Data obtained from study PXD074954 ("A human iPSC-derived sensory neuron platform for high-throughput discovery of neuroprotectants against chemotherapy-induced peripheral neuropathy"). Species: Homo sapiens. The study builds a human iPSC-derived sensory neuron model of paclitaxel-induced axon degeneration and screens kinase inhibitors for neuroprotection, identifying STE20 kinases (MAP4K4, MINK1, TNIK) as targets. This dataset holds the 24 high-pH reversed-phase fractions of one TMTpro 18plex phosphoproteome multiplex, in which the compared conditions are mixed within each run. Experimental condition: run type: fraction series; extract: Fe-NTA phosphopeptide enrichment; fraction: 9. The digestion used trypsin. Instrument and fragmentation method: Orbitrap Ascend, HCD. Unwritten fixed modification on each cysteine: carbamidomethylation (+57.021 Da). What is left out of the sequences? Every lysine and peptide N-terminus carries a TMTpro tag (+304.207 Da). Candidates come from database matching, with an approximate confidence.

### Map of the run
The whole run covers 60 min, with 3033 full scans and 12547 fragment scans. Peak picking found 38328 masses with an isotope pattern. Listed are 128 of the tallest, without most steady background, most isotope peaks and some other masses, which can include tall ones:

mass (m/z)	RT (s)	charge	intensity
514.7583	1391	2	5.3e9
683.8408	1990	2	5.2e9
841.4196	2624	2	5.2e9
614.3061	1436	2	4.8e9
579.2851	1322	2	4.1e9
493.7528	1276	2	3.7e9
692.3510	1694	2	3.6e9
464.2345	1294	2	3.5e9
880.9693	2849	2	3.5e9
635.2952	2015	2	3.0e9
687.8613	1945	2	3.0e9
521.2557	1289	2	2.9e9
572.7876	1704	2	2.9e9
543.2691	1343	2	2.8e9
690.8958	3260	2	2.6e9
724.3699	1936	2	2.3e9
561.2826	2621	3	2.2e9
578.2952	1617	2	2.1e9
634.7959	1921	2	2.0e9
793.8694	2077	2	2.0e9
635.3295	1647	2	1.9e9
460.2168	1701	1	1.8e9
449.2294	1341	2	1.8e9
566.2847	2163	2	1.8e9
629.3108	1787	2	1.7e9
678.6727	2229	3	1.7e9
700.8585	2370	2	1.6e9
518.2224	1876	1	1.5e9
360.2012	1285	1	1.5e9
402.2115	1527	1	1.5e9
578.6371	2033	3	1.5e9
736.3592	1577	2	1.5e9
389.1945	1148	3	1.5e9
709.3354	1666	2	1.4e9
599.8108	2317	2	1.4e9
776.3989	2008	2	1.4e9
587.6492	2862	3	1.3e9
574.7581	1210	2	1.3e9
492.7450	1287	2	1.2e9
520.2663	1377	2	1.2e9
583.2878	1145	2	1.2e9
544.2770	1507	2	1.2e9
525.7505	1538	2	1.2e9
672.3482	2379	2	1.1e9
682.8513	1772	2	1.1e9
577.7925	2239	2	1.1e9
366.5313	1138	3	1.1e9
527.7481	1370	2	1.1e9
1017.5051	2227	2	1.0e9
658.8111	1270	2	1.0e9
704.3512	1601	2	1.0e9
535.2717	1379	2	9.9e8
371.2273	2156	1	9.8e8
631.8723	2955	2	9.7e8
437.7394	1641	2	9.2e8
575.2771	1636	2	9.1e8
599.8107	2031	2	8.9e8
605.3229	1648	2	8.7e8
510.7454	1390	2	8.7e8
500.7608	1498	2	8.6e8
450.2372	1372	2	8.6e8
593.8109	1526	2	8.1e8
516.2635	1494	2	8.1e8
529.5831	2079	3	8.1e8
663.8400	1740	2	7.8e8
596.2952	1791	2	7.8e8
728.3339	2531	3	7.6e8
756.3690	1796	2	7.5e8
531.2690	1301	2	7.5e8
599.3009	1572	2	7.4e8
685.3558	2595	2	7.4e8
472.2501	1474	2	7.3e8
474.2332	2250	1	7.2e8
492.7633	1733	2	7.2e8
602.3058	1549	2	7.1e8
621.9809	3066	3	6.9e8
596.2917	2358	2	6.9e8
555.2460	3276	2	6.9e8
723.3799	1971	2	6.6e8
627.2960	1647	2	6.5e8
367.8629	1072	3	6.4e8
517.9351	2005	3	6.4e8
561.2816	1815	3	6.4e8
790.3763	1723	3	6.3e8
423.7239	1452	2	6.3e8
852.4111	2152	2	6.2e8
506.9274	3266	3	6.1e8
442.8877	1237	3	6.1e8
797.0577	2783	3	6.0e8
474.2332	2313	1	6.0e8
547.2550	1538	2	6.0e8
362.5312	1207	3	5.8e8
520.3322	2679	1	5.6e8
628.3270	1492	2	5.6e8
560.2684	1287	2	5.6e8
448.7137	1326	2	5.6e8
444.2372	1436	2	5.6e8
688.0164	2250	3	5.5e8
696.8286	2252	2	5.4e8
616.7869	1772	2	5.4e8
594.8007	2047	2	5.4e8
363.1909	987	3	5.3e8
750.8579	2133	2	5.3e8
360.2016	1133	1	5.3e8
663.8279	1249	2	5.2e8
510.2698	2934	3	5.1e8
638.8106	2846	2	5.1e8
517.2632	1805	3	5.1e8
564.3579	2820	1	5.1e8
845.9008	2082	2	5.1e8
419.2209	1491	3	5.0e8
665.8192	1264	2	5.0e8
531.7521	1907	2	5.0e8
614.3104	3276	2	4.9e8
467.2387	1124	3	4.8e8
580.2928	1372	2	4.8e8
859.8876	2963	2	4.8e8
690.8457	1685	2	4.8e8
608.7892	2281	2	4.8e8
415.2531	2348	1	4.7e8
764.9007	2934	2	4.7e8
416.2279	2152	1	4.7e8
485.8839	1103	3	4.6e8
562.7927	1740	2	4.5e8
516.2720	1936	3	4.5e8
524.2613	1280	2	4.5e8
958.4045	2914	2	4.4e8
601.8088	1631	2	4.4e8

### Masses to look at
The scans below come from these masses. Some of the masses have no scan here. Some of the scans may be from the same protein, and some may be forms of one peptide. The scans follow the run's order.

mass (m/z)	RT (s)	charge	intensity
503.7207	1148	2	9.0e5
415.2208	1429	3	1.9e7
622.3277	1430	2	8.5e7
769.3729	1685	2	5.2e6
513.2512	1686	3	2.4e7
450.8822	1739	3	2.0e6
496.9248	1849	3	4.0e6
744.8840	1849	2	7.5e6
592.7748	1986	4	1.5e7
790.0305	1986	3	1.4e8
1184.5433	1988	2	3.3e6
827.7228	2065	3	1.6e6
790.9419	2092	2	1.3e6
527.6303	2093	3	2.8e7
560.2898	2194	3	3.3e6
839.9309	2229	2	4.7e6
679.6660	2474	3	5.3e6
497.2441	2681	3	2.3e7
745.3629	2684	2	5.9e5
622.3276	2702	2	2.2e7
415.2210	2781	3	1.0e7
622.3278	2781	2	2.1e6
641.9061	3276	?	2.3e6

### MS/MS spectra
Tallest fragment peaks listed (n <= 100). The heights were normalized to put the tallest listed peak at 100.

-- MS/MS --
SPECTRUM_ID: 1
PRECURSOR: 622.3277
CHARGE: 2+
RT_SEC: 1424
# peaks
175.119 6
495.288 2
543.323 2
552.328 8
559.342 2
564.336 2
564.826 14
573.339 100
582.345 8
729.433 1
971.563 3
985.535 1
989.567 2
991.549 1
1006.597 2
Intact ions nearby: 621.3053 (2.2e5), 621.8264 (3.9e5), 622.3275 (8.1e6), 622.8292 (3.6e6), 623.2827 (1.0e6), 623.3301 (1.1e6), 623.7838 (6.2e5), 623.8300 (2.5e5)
Top candidate: RAQS[+79.9663]IER
Estimated confidence: 90%
Competing matches: n/a
Identified fragments: {"175.12": "y1+", "573.34": "precursor-H3PO4++", "729.43": "b4-H3PO4+", "971.56": "b6-H3PO4+"}

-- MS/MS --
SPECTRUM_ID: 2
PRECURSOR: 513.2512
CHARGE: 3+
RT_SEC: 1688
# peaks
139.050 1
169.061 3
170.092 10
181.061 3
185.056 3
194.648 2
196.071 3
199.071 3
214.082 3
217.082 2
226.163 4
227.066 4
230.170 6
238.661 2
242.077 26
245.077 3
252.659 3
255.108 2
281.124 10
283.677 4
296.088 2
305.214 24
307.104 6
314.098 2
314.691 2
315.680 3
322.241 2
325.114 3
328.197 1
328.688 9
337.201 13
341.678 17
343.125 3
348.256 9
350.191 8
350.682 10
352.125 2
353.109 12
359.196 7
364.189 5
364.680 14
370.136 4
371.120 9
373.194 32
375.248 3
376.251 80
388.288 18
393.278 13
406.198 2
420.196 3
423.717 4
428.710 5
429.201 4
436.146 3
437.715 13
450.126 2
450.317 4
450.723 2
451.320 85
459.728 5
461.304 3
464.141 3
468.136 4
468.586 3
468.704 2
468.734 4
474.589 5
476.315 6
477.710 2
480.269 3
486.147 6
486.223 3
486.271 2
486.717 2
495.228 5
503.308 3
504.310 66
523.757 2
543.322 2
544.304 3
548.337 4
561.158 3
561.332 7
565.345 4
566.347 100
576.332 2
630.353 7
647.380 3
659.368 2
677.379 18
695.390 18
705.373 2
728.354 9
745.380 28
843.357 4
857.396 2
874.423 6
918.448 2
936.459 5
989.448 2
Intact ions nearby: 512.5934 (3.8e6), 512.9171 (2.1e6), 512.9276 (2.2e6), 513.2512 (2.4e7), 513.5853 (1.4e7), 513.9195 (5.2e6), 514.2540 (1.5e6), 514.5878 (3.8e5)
Top candidate: AQGS[+79.9663]DEDK
Estimated confidence: 99%
Competing matches: n/a
Identified fragments: {"217.08": "DE-CO internal", "226.16": "y1++", "227.07": "DE-H2O internal", "245.08": "DE internal", "283.68": "y2++", "305.21": "cleaved tag", "348.26": "a1+", "376.25": "b1+", "451.32": "y1+", "468.73": "y6-H3PO4++", "476.32": "a2+", "504.31": "b2+", "543.32": "b3-H2O+", "544.30": "b3-NH3+", "548.34": "y2-H2O+", "561.33": "b3+", "566.35": "y2+", "630.35": "b4-H3PO4+", "677.38": "y3-H2O+", "695.39": "y3+", "745.38": "b5-H3PO4+", "843.36": "b5+", "874.42": "b6-H3PO4+", "936.46": "y6-H3PO4+", "989.45": "b7-H3PO4+"}

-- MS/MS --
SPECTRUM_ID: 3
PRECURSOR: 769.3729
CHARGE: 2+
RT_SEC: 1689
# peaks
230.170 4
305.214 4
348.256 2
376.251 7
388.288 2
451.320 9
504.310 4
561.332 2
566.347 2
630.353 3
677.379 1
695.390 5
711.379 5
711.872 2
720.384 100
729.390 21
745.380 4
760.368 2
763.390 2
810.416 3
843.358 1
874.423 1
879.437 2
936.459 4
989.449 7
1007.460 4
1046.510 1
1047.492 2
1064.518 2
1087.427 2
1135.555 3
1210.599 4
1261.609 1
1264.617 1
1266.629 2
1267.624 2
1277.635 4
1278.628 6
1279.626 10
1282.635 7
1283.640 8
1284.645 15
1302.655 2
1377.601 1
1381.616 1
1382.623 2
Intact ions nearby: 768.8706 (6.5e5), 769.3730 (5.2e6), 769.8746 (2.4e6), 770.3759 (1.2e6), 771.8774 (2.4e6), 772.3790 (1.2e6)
The same neutral mass as scan 2, in a different charge state and at about the same time. Recurring here: scan 2's b1+, b2+, b3+, b5+, y1+, y2+ and y3+.
Top candidate: AQGS[+79.9663]DEDK
Estimated confidence: 99%
Competing matches: n/a
Identified fragments: {"305.21": "cleaved tag", "348.26": "a1+", "376.25": "b1+", "451.32": "y1+", "504.31": "b2+", "561.33": "b3+", "566.35": "y2+", "630.35": "b4-H3PO4+", "677.38": "y3-H2O+", "695.39": "y3+", "720.38": "precursor-H3PO4++", "745.38": "b5-H3PO4+", "760.37": "precursor-H2O++", "810.42": "y4+", "843.36": "b5+", "874.42": "b6-H3PO4+", "879.44": "y5-H3PO4+", "936.46": "y6-H3PO4+", "989.45": "b7-H3PO4+", "1064.52": "y7-H3PO4+", "1087.43": "b7+"}

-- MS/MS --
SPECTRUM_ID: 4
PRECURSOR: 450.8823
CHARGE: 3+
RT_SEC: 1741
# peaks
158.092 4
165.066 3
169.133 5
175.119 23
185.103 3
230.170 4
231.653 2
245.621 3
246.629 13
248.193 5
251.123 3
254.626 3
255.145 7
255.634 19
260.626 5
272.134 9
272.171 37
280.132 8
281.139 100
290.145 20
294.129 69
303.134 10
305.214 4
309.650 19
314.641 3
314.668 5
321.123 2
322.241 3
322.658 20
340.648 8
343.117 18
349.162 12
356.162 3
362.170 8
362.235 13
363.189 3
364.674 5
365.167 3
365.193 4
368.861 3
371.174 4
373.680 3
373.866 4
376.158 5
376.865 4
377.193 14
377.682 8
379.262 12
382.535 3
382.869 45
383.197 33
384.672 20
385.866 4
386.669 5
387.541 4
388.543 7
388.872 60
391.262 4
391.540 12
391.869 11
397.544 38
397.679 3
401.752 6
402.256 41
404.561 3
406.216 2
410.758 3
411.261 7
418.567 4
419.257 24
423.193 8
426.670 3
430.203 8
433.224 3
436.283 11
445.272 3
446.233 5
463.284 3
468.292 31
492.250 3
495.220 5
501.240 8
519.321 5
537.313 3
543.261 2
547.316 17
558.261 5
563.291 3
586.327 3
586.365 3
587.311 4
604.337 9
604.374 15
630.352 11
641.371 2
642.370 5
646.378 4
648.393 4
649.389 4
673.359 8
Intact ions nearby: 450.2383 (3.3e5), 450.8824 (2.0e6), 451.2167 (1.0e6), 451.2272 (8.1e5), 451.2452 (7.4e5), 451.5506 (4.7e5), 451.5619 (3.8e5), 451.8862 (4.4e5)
Top candidate: unassigned

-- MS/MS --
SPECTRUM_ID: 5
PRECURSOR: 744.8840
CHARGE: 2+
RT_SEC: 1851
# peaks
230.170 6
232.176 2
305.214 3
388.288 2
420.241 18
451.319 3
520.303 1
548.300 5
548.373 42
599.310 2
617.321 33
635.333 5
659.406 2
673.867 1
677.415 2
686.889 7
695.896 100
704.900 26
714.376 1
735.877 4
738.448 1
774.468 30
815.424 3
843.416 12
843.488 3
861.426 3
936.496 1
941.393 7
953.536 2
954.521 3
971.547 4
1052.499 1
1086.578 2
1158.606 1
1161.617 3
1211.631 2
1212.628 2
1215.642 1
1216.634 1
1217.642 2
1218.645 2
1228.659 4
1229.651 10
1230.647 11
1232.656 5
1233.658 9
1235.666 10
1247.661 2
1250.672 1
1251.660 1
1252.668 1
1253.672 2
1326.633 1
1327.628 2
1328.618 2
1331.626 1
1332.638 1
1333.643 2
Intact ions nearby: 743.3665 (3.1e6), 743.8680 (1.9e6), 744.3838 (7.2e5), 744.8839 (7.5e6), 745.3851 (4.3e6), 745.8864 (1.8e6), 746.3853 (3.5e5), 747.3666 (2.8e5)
Top candidate: DQS[+79.9663]PEPK
Estimated confidence: 99%
Competing matches: n/a
Identified fragments: {"305.21": "cleaved tag", "420.24": "b1+", "451.32": "y1+", "520.30": "a2+", "548.30": "b2+", "548.37": "y2+", "617.32": "b3-H3PO4+", "659.41": "y3-H2O+", "677.42": "y3+", "695.90": "precursor-H3PO4++", "714.38": "b4-H3PO4+", "735.88": "precursor-H2O++", "774.47": "y4+", "843.42": "b5-H3PO4+", "843.49": "y5-H3PO4+", "941.39": "b5+", "971.55": "y6-H3PO4+", "1052.50": "y6-NH3+"}

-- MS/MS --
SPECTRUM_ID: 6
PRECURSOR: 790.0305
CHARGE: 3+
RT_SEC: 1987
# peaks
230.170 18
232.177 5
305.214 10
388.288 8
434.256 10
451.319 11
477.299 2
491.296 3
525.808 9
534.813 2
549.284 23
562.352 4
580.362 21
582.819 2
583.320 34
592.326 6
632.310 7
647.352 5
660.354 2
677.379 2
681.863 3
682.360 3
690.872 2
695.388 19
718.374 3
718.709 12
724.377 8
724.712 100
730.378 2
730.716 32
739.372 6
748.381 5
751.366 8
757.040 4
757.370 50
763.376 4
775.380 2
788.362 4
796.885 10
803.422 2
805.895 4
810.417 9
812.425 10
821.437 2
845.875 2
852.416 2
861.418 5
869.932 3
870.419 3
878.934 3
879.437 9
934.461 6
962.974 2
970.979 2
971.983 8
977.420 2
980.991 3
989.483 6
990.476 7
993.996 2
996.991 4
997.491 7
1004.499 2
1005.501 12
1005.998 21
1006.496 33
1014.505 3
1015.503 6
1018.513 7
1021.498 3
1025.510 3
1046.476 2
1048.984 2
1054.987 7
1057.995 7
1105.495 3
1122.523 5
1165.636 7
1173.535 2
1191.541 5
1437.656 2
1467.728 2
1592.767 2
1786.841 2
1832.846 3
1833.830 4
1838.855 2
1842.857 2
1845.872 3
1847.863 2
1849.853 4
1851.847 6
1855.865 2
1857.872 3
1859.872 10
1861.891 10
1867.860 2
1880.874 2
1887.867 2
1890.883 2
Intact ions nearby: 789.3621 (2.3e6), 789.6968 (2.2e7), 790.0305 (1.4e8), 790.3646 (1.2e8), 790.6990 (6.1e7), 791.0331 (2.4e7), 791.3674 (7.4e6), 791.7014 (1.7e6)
Top candidate: EDKS[+79.9663]DQS[+79.9663]DDEK
Estimated confidence: 99%
Competing matches: n/a
Identified fragments: {"305.21": "cleaved tag", "434.26": "b1+", "451.32": "y1+", "491.30": "b3++", "525.81": "b4-H3PO4++", "549.28": "b2+", "562.35": "y2-H2O+", "580.36": "y2+", "583.32": "b5-H3PO4++", "632.31": "b5++", "647.35": "b6-H3PO4++", "677.38": "y3-H2O+", "695.39": "y3+", "757.37": "precursor-H3PO4+++", "788.36": "b8-H3PO4++", "810.42": "y4+", "845.88": "b9-H3PO4++", "861.42": "y9-H3PO4++", "879.44": "y5-H3PO4+", "977.42": "y5+", "1122.52": "y7-H3PO4+", "1165.64": "b5-H3PO4+"}

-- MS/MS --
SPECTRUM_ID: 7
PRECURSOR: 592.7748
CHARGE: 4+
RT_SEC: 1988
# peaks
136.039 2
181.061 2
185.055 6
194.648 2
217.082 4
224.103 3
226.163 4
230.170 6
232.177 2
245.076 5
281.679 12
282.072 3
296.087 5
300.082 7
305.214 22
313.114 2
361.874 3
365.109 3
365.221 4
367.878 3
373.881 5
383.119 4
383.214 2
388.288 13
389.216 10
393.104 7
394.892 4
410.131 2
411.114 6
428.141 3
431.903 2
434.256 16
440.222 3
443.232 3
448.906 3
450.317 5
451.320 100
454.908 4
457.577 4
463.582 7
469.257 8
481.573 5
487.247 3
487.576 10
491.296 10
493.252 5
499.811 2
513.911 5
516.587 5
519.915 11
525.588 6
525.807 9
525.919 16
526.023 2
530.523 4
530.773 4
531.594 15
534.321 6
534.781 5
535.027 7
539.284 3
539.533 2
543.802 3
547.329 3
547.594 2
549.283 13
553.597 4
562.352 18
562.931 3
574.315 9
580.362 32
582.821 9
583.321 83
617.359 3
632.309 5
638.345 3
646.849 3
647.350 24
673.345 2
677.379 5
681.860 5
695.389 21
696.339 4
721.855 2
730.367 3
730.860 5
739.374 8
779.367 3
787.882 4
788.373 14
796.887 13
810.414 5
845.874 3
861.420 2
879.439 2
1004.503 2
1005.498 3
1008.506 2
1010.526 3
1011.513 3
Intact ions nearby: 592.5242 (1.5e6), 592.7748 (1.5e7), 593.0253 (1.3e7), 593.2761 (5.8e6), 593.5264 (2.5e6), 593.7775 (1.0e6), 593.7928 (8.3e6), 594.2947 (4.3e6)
The same neutral mass as scan 6, at another charge and at about the same time. The peaks in common include that scan's b1+, b2+, b3++, b5++, y1+, y2+, y3+ and y4+.
Top candidate: EDKS[+79.9663]DQS[+79.9663]DDEK
Estimated confidence: 99%
Competing matches: n/a
Identified fragments: {"217.08": "DE-CO internal", "226.16": "y1++", "245.08": "DE internal", "281.68": "y2-H2O++", "305.21": "cleaved tag", "434.26": "b1+", "440.22": "y5-H3PO4++", "451.32": "y1+", "491.30": "b3++", "525.81": "b4-H3PO4++", "549.28": "b2+", "562.35": "y2-H2O+", "580.36": "y2+", "583.32": "b5-H3PO4++", "632.31": "b5++", "647.35": "b6-H3PO4++", "677.38": "y3-H2O+", "695.39": "y3+", "696.34": "b6++", "810.41": "y4+", "845.87": "b9-H3PO4++", "861.42": "y9-H3PO4++", "879.44": "y5-H3PO4+"}

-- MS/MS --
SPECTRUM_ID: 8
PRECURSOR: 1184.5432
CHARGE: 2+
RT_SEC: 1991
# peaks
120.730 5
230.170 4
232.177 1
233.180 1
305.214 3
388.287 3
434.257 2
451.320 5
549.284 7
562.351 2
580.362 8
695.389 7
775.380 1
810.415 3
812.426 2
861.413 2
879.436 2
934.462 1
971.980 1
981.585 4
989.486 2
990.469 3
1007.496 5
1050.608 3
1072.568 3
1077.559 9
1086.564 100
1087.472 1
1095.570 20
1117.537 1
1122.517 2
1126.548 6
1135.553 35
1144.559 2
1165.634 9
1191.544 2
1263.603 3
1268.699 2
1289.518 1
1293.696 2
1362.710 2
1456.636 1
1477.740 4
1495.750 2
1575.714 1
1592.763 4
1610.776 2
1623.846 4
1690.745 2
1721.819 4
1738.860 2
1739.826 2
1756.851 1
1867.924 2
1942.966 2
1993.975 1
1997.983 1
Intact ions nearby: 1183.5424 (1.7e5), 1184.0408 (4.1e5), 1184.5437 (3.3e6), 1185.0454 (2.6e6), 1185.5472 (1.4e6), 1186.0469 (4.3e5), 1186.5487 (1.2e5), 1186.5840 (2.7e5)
The same neutral mass as scan 7, in a different charge state and at about the same time. Recurring here: that scan's b1+, b2+, y1+, y2+, y3+ and y4+.
Top candidate: EDKS[+79.9663]DQS[+79.9663]DDEK
Estimated confidence: 99%
Competing matches: n/a
Identified fragments: {"305.21": "cleaved tag", "434.26": "b1+", "451.32": "y1+", "549.28": "b2+", "562.35": "y2-H2O+", "580.36": "y2+", "695.39": "y3+", "810.42": "y4+", "861.41": "y9-H3PO4++", "879.44": "y5-H3PO4+", "981.59": "b3+", "1007.50": "y6-H3PO4+", "1050.61": "b4-H3PO4+", "1122.52": "y7-H3PO4+", "1135.55": "precursor-H3PO4++", "1165.63": "b5-H3PO4+", "1263.60": "b5+", "1289.52": "y8-H3PO4+", "1293.70": "b6-H3PO4+", "1575.71": "b8-H3PO4+", "1690.75": "b9-H3PO4+", "1721.82": "y9-H3PO4+"}

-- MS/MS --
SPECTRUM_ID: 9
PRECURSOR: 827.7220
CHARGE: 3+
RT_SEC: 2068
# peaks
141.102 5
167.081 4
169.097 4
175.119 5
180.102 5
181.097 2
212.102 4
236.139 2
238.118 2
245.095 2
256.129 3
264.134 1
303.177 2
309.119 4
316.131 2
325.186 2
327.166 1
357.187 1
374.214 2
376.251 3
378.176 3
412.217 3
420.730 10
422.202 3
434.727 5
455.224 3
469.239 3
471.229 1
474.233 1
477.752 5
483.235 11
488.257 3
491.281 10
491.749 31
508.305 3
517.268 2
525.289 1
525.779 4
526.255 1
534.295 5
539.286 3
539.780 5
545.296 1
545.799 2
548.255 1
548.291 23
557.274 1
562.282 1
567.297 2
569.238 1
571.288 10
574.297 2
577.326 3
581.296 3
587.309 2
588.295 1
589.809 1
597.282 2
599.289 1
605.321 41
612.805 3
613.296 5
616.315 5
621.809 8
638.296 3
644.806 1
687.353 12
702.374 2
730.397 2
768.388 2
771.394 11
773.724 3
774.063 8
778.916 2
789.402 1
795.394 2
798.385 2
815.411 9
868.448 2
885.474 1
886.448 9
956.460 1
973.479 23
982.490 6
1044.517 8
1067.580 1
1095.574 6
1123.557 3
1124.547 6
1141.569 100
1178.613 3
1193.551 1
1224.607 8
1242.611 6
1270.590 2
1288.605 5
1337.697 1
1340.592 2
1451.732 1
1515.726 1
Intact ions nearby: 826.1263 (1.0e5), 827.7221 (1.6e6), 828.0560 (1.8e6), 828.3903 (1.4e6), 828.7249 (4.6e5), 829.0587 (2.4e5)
Top candidate: ADNPS[+79.9663]PNLM[+15.9949]PASAQAQNAQR
Estimated confidence: 99%
Competing matches: n/a
Identified fragments: {"141.10": "PA-CO internal", "169.10": "PA internal", "175.12": "y1+", "212.10": "NP internal", "238.12": "PAS-H2O internal", "245.10": "M[+15.9949]P internal", "256.13": "PAS internal", "303.18": "y2+", "316.13": "M[+15.9949]PA internal", "325.19": "PNL internal", "327.17": "PASA internal", "357.19": "y3-NH3+", "374.21": "y3+", "376.25": "b1+", "455.22": "PASAQ internal", "471.23": "y4-NH3+", "488.26": "y4+", "491.28": "b2+", "562.28": "y11-H2O++", "571.29": "y11++", "577.33": "a3+", "587.31": "b3-H2O+", "588.30": "b3-NH3+", "599.29": "y5-NH3+", "605.32": "b3+", "612.81": "y12-CH4SO++", "616.32": "y5+", "644.81": "y12++", "687.35": "y6+", "702.37": "b4+", "771.39": "b5-H3PO4+", "798.39": "y7-NH3+", "815.41": "y7+", "868.45": "b6-H3PO4+", "886.45": "y8+", "956.46": "y9-NH3+", "973.48": "y9+", "982.49": "b7-H3PO4+", "1044.52": "y10+", "1095.57": "b8-H3PO4+", "1123.56": "y11-H2O+", "1124.55": "y11-NH3+", "1141.57": "y11+", "1193.55": "b8+", "1224.61": "y12-CH4SO+", "1242.61": "b9-H3PO4+", "1270.59": "y12-H2O+", "1288.61": "y12+", "1337.70": "y13-CH4SO+", "1340.59": "b9+", "1451.73": "y14-CH4SO+", "1515.73": "y14+"}

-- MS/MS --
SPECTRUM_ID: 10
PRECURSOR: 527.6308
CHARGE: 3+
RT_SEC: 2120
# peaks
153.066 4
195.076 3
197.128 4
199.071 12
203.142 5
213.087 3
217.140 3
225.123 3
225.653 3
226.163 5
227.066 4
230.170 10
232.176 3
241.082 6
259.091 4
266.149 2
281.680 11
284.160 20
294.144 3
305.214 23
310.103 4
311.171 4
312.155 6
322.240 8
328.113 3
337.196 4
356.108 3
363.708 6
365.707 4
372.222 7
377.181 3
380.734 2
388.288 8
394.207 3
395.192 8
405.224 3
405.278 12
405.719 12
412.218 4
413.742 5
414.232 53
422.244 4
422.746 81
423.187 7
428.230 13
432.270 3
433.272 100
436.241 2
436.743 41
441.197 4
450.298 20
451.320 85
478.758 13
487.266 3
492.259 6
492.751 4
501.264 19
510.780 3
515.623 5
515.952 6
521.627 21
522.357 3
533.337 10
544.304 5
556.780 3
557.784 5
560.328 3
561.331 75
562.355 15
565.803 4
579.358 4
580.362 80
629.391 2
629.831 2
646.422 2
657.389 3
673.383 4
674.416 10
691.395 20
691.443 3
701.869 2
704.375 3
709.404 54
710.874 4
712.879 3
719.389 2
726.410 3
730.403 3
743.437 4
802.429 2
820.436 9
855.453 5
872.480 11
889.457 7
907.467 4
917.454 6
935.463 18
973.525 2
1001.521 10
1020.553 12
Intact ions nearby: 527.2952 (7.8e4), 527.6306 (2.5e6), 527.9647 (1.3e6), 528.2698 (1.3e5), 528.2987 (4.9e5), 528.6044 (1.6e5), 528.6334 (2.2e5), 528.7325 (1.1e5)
Top candidate: QQLS[-18.0106]EEEK
Estimated confidence: 90%
Competing matches: n/a
Identified fragments: {"199.07": "S[-18.0106]E internal", "226.16": "y1++", "241.08": "EE-H2O internal", "259.09": "EE internal", "281.68": "y2-H2O++", "294.14": "LS[-18.0106]E-H2O internal", "305.21": "cleaved tag", "310.10": "S[-18.0106]EE-H2O internal", "311.17": "QLS[-18.0106] internal", "312.16": "LS[-18.0106]E internal", "328.11": "S[-18.0106]EE internal", "405.28": "a1+", "433.27": "b1+", "441.20": "LS[-18.0106]EE internal", "451.32": "y1+", "510.78": "y6++", "521.63": "precursor-H2O+++", "533.34": "a2+", "544.30": "b2-NH3+", "561.33": "b2+", "562.36": "y2-H2O+", "565.80": "y7-H2O++", "580.36": "y2+", "646.42": "a3+", "657.39": "b3-NH3+", "674.42": "b3+", "691.40": "y3-H2O+", "709.40": "y3+", "726.41": "b4-NH3+", "743.44": "b4+", "820.44": "y4-H2O+", "855.45": "b5-NH3+", "872.48": "b5+", "889.46": "y5-H2O+", "907.47": "y5+", "973.53": "a6+", "1001.52": "b6+", "1020.55": "y6+"}

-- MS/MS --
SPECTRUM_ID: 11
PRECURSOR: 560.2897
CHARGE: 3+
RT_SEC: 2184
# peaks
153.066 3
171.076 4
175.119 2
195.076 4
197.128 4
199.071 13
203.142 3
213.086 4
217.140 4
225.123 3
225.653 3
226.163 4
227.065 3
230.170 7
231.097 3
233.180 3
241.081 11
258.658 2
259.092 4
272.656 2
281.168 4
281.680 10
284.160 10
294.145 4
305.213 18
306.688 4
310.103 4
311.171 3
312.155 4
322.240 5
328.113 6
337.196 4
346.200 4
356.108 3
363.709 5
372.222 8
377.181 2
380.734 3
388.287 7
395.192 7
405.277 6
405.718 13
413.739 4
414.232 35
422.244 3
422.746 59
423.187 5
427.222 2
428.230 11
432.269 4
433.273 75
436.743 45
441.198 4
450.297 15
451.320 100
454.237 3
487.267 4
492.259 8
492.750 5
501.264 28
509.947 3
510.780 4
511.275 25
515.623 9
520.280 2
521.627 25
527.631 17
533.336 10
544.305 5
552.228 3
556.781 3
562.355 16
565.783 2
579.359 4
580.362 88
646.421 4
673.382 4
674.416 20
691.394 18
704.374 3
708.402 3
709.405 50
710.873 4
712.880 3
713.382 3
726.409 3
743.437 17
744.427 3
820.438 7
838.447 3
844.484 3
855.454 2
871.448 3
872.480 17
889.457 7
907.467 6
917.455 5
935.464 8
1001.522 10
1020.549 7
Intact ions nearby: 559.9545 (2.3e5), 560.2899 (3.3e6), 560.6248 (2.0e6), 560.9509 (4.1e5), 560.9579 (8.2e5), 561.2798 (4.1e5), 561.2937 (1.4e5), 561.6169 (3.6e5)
Compared with scan 10, this peptide measures about 97.98 Da heavier. Recurring here: that scan's b1+, b3+, y1+, y1++, y2+ and y3+.
Top candidate: QQLS[+79.9663]EEEK
Estimated confidence: 99%
Competing matches: n/a
Identified fragments: {"226.16": "y1++", "231.10": "EE-CO internal", "241.08": "EE-H2O internal", "259.09": "EE internal", "281.68": "y2-H2O++", "305.21": "cleaved tag", "346.20": "y3-H2O++", "405.28": "a1+", "433.27": "b1+", "451.32": "y1+", "454.24": "y5-H3PO4++", "510.78": "y6-H3PO4++", "527.63": "precursor-H3PO4+++", "533.34": "a2+", "544.31": "b2-NH3+", "562.36": "y2-H2O+", "580.36": "y2+", "646.42": "a3+", "674.42": "b3+", "691.39": "y3-H2O+", "709.41": "y3+", "743.44": "b4-H3PO4+", "820.44": "y4-H2O+", "838.45": "y4+", "872.48": "b5-H3PO4+", "907.47": "y5-H3PO4+", "1001.52": "b6-H3PO4+", "1020.55": "y6-H3PO4+"}

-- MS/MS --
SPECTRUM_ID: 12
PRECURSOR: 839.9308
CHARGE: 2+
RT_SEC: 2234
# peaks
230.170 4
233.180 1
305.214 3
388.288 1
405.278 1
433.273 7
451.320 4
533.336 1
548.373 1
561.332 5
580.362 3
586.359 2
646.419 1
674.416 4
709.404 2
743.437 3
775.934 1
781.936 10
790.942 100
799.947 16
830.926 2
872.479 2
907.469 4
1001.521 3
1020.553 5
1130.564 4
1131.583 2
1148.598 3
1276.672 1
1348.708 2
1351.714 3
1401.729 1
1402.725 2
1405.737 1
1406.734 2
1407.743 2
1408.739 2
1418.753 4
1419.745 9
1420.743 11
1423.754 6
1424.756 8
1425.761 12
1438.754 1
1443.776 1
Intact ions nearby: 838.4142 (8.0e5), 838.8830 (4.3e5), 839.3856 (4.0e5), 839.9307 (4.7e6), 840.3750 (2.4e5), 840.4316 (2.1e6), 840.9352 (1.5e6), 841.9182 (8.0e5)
Same neutral mass as scan 11, at another charge. Recurring here: that scan's b1+, b3+, y1+, y2+ and y3+.
Top candidate: QQLS[+79.9663]EEEK
Estimated confidence: 99%
Competing matches: n/a
Identified fragments: {"305.21": "cleaved tag", "405.28": "a1+", "433.27": "b1+", "451.32": "y1+", "533.34": "a2+", "561.33": "b2+", "580.36": "y2+", "646.42": "a3+", "674.42": "b3+", "709.40": "y3+", "743.44": "b4-H3PO4+", "790.94": "precursor-H3PO4++", "830.93": "precursor-H2O++", "872.48": "b5-H3PO4+", "907.47": "y5-H3PO4+", "1001.52": "b6-H3PO4+", "1020.55": "y6-H3PO4+", "1130.56": "b7-H3PO4+"}

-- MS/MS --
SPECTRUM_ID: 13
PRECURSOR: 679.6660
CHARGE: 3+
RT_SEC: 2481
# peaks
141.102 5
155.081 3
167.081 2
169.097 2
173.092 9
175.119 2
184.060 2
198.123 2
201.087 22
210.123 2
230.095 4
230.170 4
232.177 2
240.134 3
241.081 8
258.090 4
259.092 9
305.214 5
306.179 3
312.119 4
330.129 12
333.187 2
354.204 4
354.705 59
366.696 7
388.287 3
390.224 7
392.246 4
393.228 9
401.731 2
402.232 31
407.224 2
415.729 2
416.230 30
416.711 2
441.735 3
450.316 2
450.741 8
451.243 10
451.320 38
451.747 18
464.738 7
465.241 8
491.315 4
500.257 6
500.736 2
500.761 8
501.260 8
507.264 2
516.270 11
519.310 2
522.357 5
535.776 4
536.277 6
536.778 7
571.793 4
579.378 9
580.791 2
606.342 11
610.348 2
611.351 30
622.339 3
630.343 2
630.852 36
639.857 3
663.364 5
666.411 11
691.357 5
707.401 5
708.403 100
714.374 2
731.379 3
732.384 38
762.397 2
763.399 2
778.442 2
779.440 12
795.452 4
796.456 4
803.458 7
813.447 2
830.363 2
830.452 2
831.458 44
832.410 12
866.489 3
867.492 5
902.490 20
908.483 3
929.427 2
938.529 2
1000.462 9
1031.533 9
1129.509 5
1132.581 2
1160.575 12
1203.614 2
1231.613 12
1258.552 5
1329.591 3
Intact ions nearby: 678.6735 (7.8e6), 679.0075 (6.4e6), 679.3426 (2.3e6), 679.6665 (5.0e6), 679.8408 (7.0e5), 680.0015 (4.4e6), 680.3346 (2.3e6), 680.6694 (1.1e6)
Top candidate: SVN[+0.9840]GS[+79.9663]VAEEAPCK
Estimated confidence: 90%
Competing matches: n/a
Identified fragments: {"141.10": "AP-CO internal", "169.10": "AP internal", "173.09": "AE-CO internal", "201.09": "AE internal", "230.10": "PC-CO internal", "241.08": "EE-H2O internal", "258.09": "PC internal", "259.09": "EE internal", "305.21": "cleaved tag", "306.18": "y2++", "312.12": "AEE-H2O internal", "330.13": "AEE internal", "354.71": "y3++", "390.22": "y4++", "392.25": "b1+", "451.32": "y1+", "491.32": "b2+", "606.34": "b3+", "611.35": "y2+", "663.36": "b4+", "708.40": "y3+", "732.38": "b5-H3PO4+", "779.44": "y4+", "830.36": "b5+", "831.46": "b6-H3PO4+", "902.49": "b7-H3PO4+", "908.48": "y5+", "929.43": "b6+", "1000.46": "b7+", "1031.53": "b8-H3PO4+", "1129.51": "b8+", "1160.58": "b9-H3PO4+", "1231.61": "b10-H3PO4+", "1258.55": "b9+", "1329.59": "b10+"}

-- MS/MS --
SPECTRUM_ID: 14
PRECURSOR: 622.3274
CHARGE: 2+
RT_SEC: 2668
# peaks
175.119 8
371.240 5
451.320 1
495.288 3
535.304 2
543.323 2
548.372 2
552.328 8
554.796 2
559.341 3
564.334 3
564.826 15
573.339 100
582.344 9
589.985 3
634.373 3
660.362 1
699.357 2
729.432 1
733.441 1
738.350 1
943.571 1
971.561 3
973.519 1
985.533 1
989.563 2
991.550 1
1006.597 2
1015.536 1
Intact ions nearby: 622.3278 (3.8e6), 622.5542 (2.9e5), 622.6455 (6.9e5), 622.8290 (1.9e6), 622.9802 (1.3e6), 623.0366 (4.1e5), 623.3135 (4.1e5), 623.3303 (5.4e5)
Top candidate: RAQS[+79.9663]IER
Estimated confidence: 90%
Competing matches: n/a
Identified fragments: {"175.12": "y1+", "573.34": "precursor-H3PO4++", "729.43": "b4-H3PO4+", "971.56": "b6-H3PO4+"}

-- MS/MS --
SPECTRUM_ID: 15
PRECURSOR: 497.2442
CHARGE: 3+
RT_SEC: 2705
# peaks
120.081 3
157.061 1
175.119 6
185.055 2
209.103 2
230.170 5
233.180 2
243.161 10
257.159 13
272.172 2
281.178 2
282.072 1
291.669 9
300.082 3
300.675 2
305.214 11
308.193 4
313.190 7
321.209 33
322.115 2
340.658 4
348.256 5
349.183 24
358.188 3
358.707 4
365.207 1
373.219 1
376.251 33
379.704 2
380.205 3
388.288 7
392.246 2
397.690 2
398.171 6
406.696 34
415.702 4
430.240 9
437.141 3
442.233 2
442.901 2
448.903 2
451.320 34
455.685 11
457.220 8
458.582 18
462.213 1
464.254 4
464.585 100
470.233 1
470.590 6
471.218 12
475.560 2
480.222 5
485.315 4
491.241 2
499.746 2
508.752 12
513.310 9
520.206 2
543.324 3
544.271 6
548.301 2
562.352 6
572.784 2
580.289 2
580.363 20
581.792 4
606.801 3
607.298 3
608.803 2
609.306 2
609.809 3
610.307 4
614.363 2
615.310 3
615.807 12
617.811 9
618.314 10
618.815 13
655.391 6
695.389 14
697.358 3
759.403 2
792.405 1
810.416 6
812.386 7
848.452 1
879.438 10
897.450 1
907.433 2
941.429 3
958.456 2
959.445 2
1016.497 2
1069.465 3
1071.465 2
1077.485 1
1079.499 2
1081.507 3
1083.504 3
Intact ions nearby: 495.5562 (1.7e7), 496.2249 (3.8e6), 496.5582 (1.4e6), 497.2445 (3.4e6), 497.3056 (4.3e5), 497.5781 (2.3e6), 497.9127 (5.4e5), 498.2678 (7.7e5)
Top candidate: AHS[+79.9663]DDEK
Estimated confidence: 99%
Competing matches: n/a
Identified fragments: {"257.16": "b2++", "291.67": "b3-H3PO4++", "305.21": "cleaved tag", "340.66": "b3++", "348.26": "a1+", "349.18": "b4-H3PO4++", "376.25": "b1+", "398.17": "b4++", "406.70": "b5-H3PO4++", "451.32": "y1+", "455.69": "b5++", "464.59": "precursor-H3PO4+++", "471.22": "b6-H3PO4++", "485.32": "a2+", "491.24": "precursor-H2O+++", "508.75": "y6-H3PO4++", "513.31": "b2+", "520.21": "b6++", "562.35": "y2-H2O+", "580.36": "y2+", "695.39": "y3+", "697.36": "b4-H3PO4+", "792.41": "y4-H2O+", "810.42": "y4+", "812.39": "b5-H3PO4+", "879.44": "y5-H3PO4+", "941.43": "b6-H3PO4+", "1016.50": "y6-H3PO4+"}

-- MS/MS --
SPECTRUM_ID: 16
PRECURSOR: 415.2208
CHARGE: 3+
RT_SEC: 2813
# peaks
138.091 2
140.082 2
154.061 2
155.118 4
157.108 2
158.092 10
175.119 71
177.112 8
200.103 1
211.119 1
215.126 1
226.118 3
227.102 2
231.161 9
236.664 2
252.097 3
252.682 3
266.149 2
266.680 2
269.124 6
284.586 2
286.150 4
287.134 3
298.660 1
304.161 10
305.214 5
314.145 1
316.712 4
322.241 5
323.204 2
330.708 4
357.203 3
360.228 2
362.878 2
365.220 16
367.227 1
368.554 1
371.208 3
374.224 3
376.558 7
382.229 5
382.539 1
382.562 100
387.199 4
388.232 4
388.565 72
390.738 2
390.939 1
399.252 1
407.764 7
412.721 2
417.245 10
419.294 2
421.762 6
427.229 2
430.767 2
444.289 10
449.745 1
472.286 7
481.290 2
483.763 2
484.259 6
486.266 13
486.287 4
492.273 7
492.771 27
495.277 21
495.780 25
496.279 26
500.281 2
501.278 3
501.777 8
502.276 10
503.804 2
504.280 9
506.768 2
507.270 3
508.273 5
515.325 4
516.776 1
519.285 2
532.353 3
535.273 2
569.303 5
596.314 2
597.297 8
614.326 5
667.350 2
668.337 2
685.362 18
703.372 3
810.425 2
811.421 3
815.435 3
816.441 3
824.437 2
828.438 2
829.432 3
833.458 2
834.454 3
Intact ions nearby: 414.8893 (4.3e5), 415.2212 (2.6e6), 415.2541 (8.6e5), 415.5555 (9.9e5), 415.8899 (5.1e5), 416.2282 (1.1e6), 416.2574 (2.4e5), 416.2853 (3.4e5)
Top candidate: RAQS[+79.9663]IER
Estimated confidence: 99%
Competing matches: n/a
Identified fragments: {"157.11": "y1-H2O+", "158.09": "y1-NH3+", "175.12": "y1+", "200.10": "AQ internal", "231.16": "b1++", "266.68": "b2++", "286.15": "y2-H2O+", "287.13": "y2-NH3+", "304.16": "y2+", "305.21": "cleaved tag", "330.71": "b3++", "365.22": "b4-H3PO4++", "382.56": "precursor-H3PO4+++", "417.25": "y3+", "421.76": "b5-H3PO4++", "486.27": "y4-H3PO4+", "486.29": "b6-H3PO4++", "515.33": "b2-NH3+", "532.35": "b2+", "535.27": "b6++", "614.33": "y5-H3PO4+", "685.36": "y6-H3PO4+"}

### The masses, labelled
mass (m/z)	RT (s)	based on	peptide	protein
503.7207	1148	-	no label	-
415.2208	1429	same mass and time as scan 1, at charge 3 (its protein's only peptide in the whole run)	RAQS[+79.9663]IER	EI24 (rests on one peptide)
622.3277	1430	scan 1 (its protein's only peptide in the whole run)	RAQS[+79.9663]IER	EI24 (rests on one peptide)
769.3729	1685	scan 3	AQGS[+79.9663]DEDK	LEO1
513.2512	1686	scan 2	AQGS[+79.9663]DEDK	LEO1
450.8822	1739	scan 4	no label	-
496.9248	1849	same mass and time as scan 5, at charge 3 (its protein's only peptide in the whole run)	DQS[+79.9663]PEPK	AKAP3 (rests on one peptide)
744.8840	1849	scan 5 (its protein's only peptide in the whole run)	DQS[+79.9663]PEPK	AKAP3 (rests on one peptide)
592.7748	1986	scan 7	EDKS[+79.9663]DQS[+79.9663]DDEK	LEO1
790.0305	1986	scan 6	EDKS[+79.9663]DQS[+79.9663]DDEK	LEO1
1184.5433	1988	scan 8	EDKS[+79.9663]DQS[+79.9663]DDEK	LEO1
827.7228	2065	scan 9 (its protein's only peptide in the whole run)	ADNPS[+79.9663]PNLM[+15.9949]PASAQAQNAQR	MAML1 (rests on one peptide)
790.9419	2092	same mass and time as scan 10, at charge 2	QQLS[-18.0106]EEEK	LEO1
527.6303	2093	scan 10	QQLS[-18.0106]EEEK	LEO1
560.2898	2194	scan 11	QQLS[+79.9663]EEEK	LEO1
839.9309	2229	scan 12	QQLS[+79.9663]EEEK	LEO1
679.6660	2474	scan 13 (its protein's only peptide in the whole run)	SVN[+0.9840]GS[+79.9663]VAEEAPCK	AKAP17A (rests on one peptide)
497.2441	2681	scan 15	AHS[+79.9663]DDEK	LEO1
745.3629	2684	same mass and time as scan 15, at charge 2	AHS[+79.9663]DDEK	LEO1
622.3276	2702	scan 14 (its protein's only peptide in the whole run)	RAQS[+79.9663]IER	EI24 (rests on one peptide)
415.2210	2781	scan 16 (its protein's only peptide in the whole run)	RAQS[+79.9663]IER	EI24 (rests on one peptide)
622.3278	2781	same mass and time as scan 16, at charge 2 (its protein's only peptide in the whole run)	RAQS[+79.9663]IER	EI24 (rests on one peptide)
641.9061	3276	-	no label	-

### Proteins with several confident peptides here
- Scans 2, 3, 6, 7, 8, 10, 11, 12 and 15: 4 peptides of RNA polymerase-associated protein LEO1 (LEO1, Q8WVC0). These scans cover residues 138-144, 148-158, 168-175 and 202-209 of its 666 residues.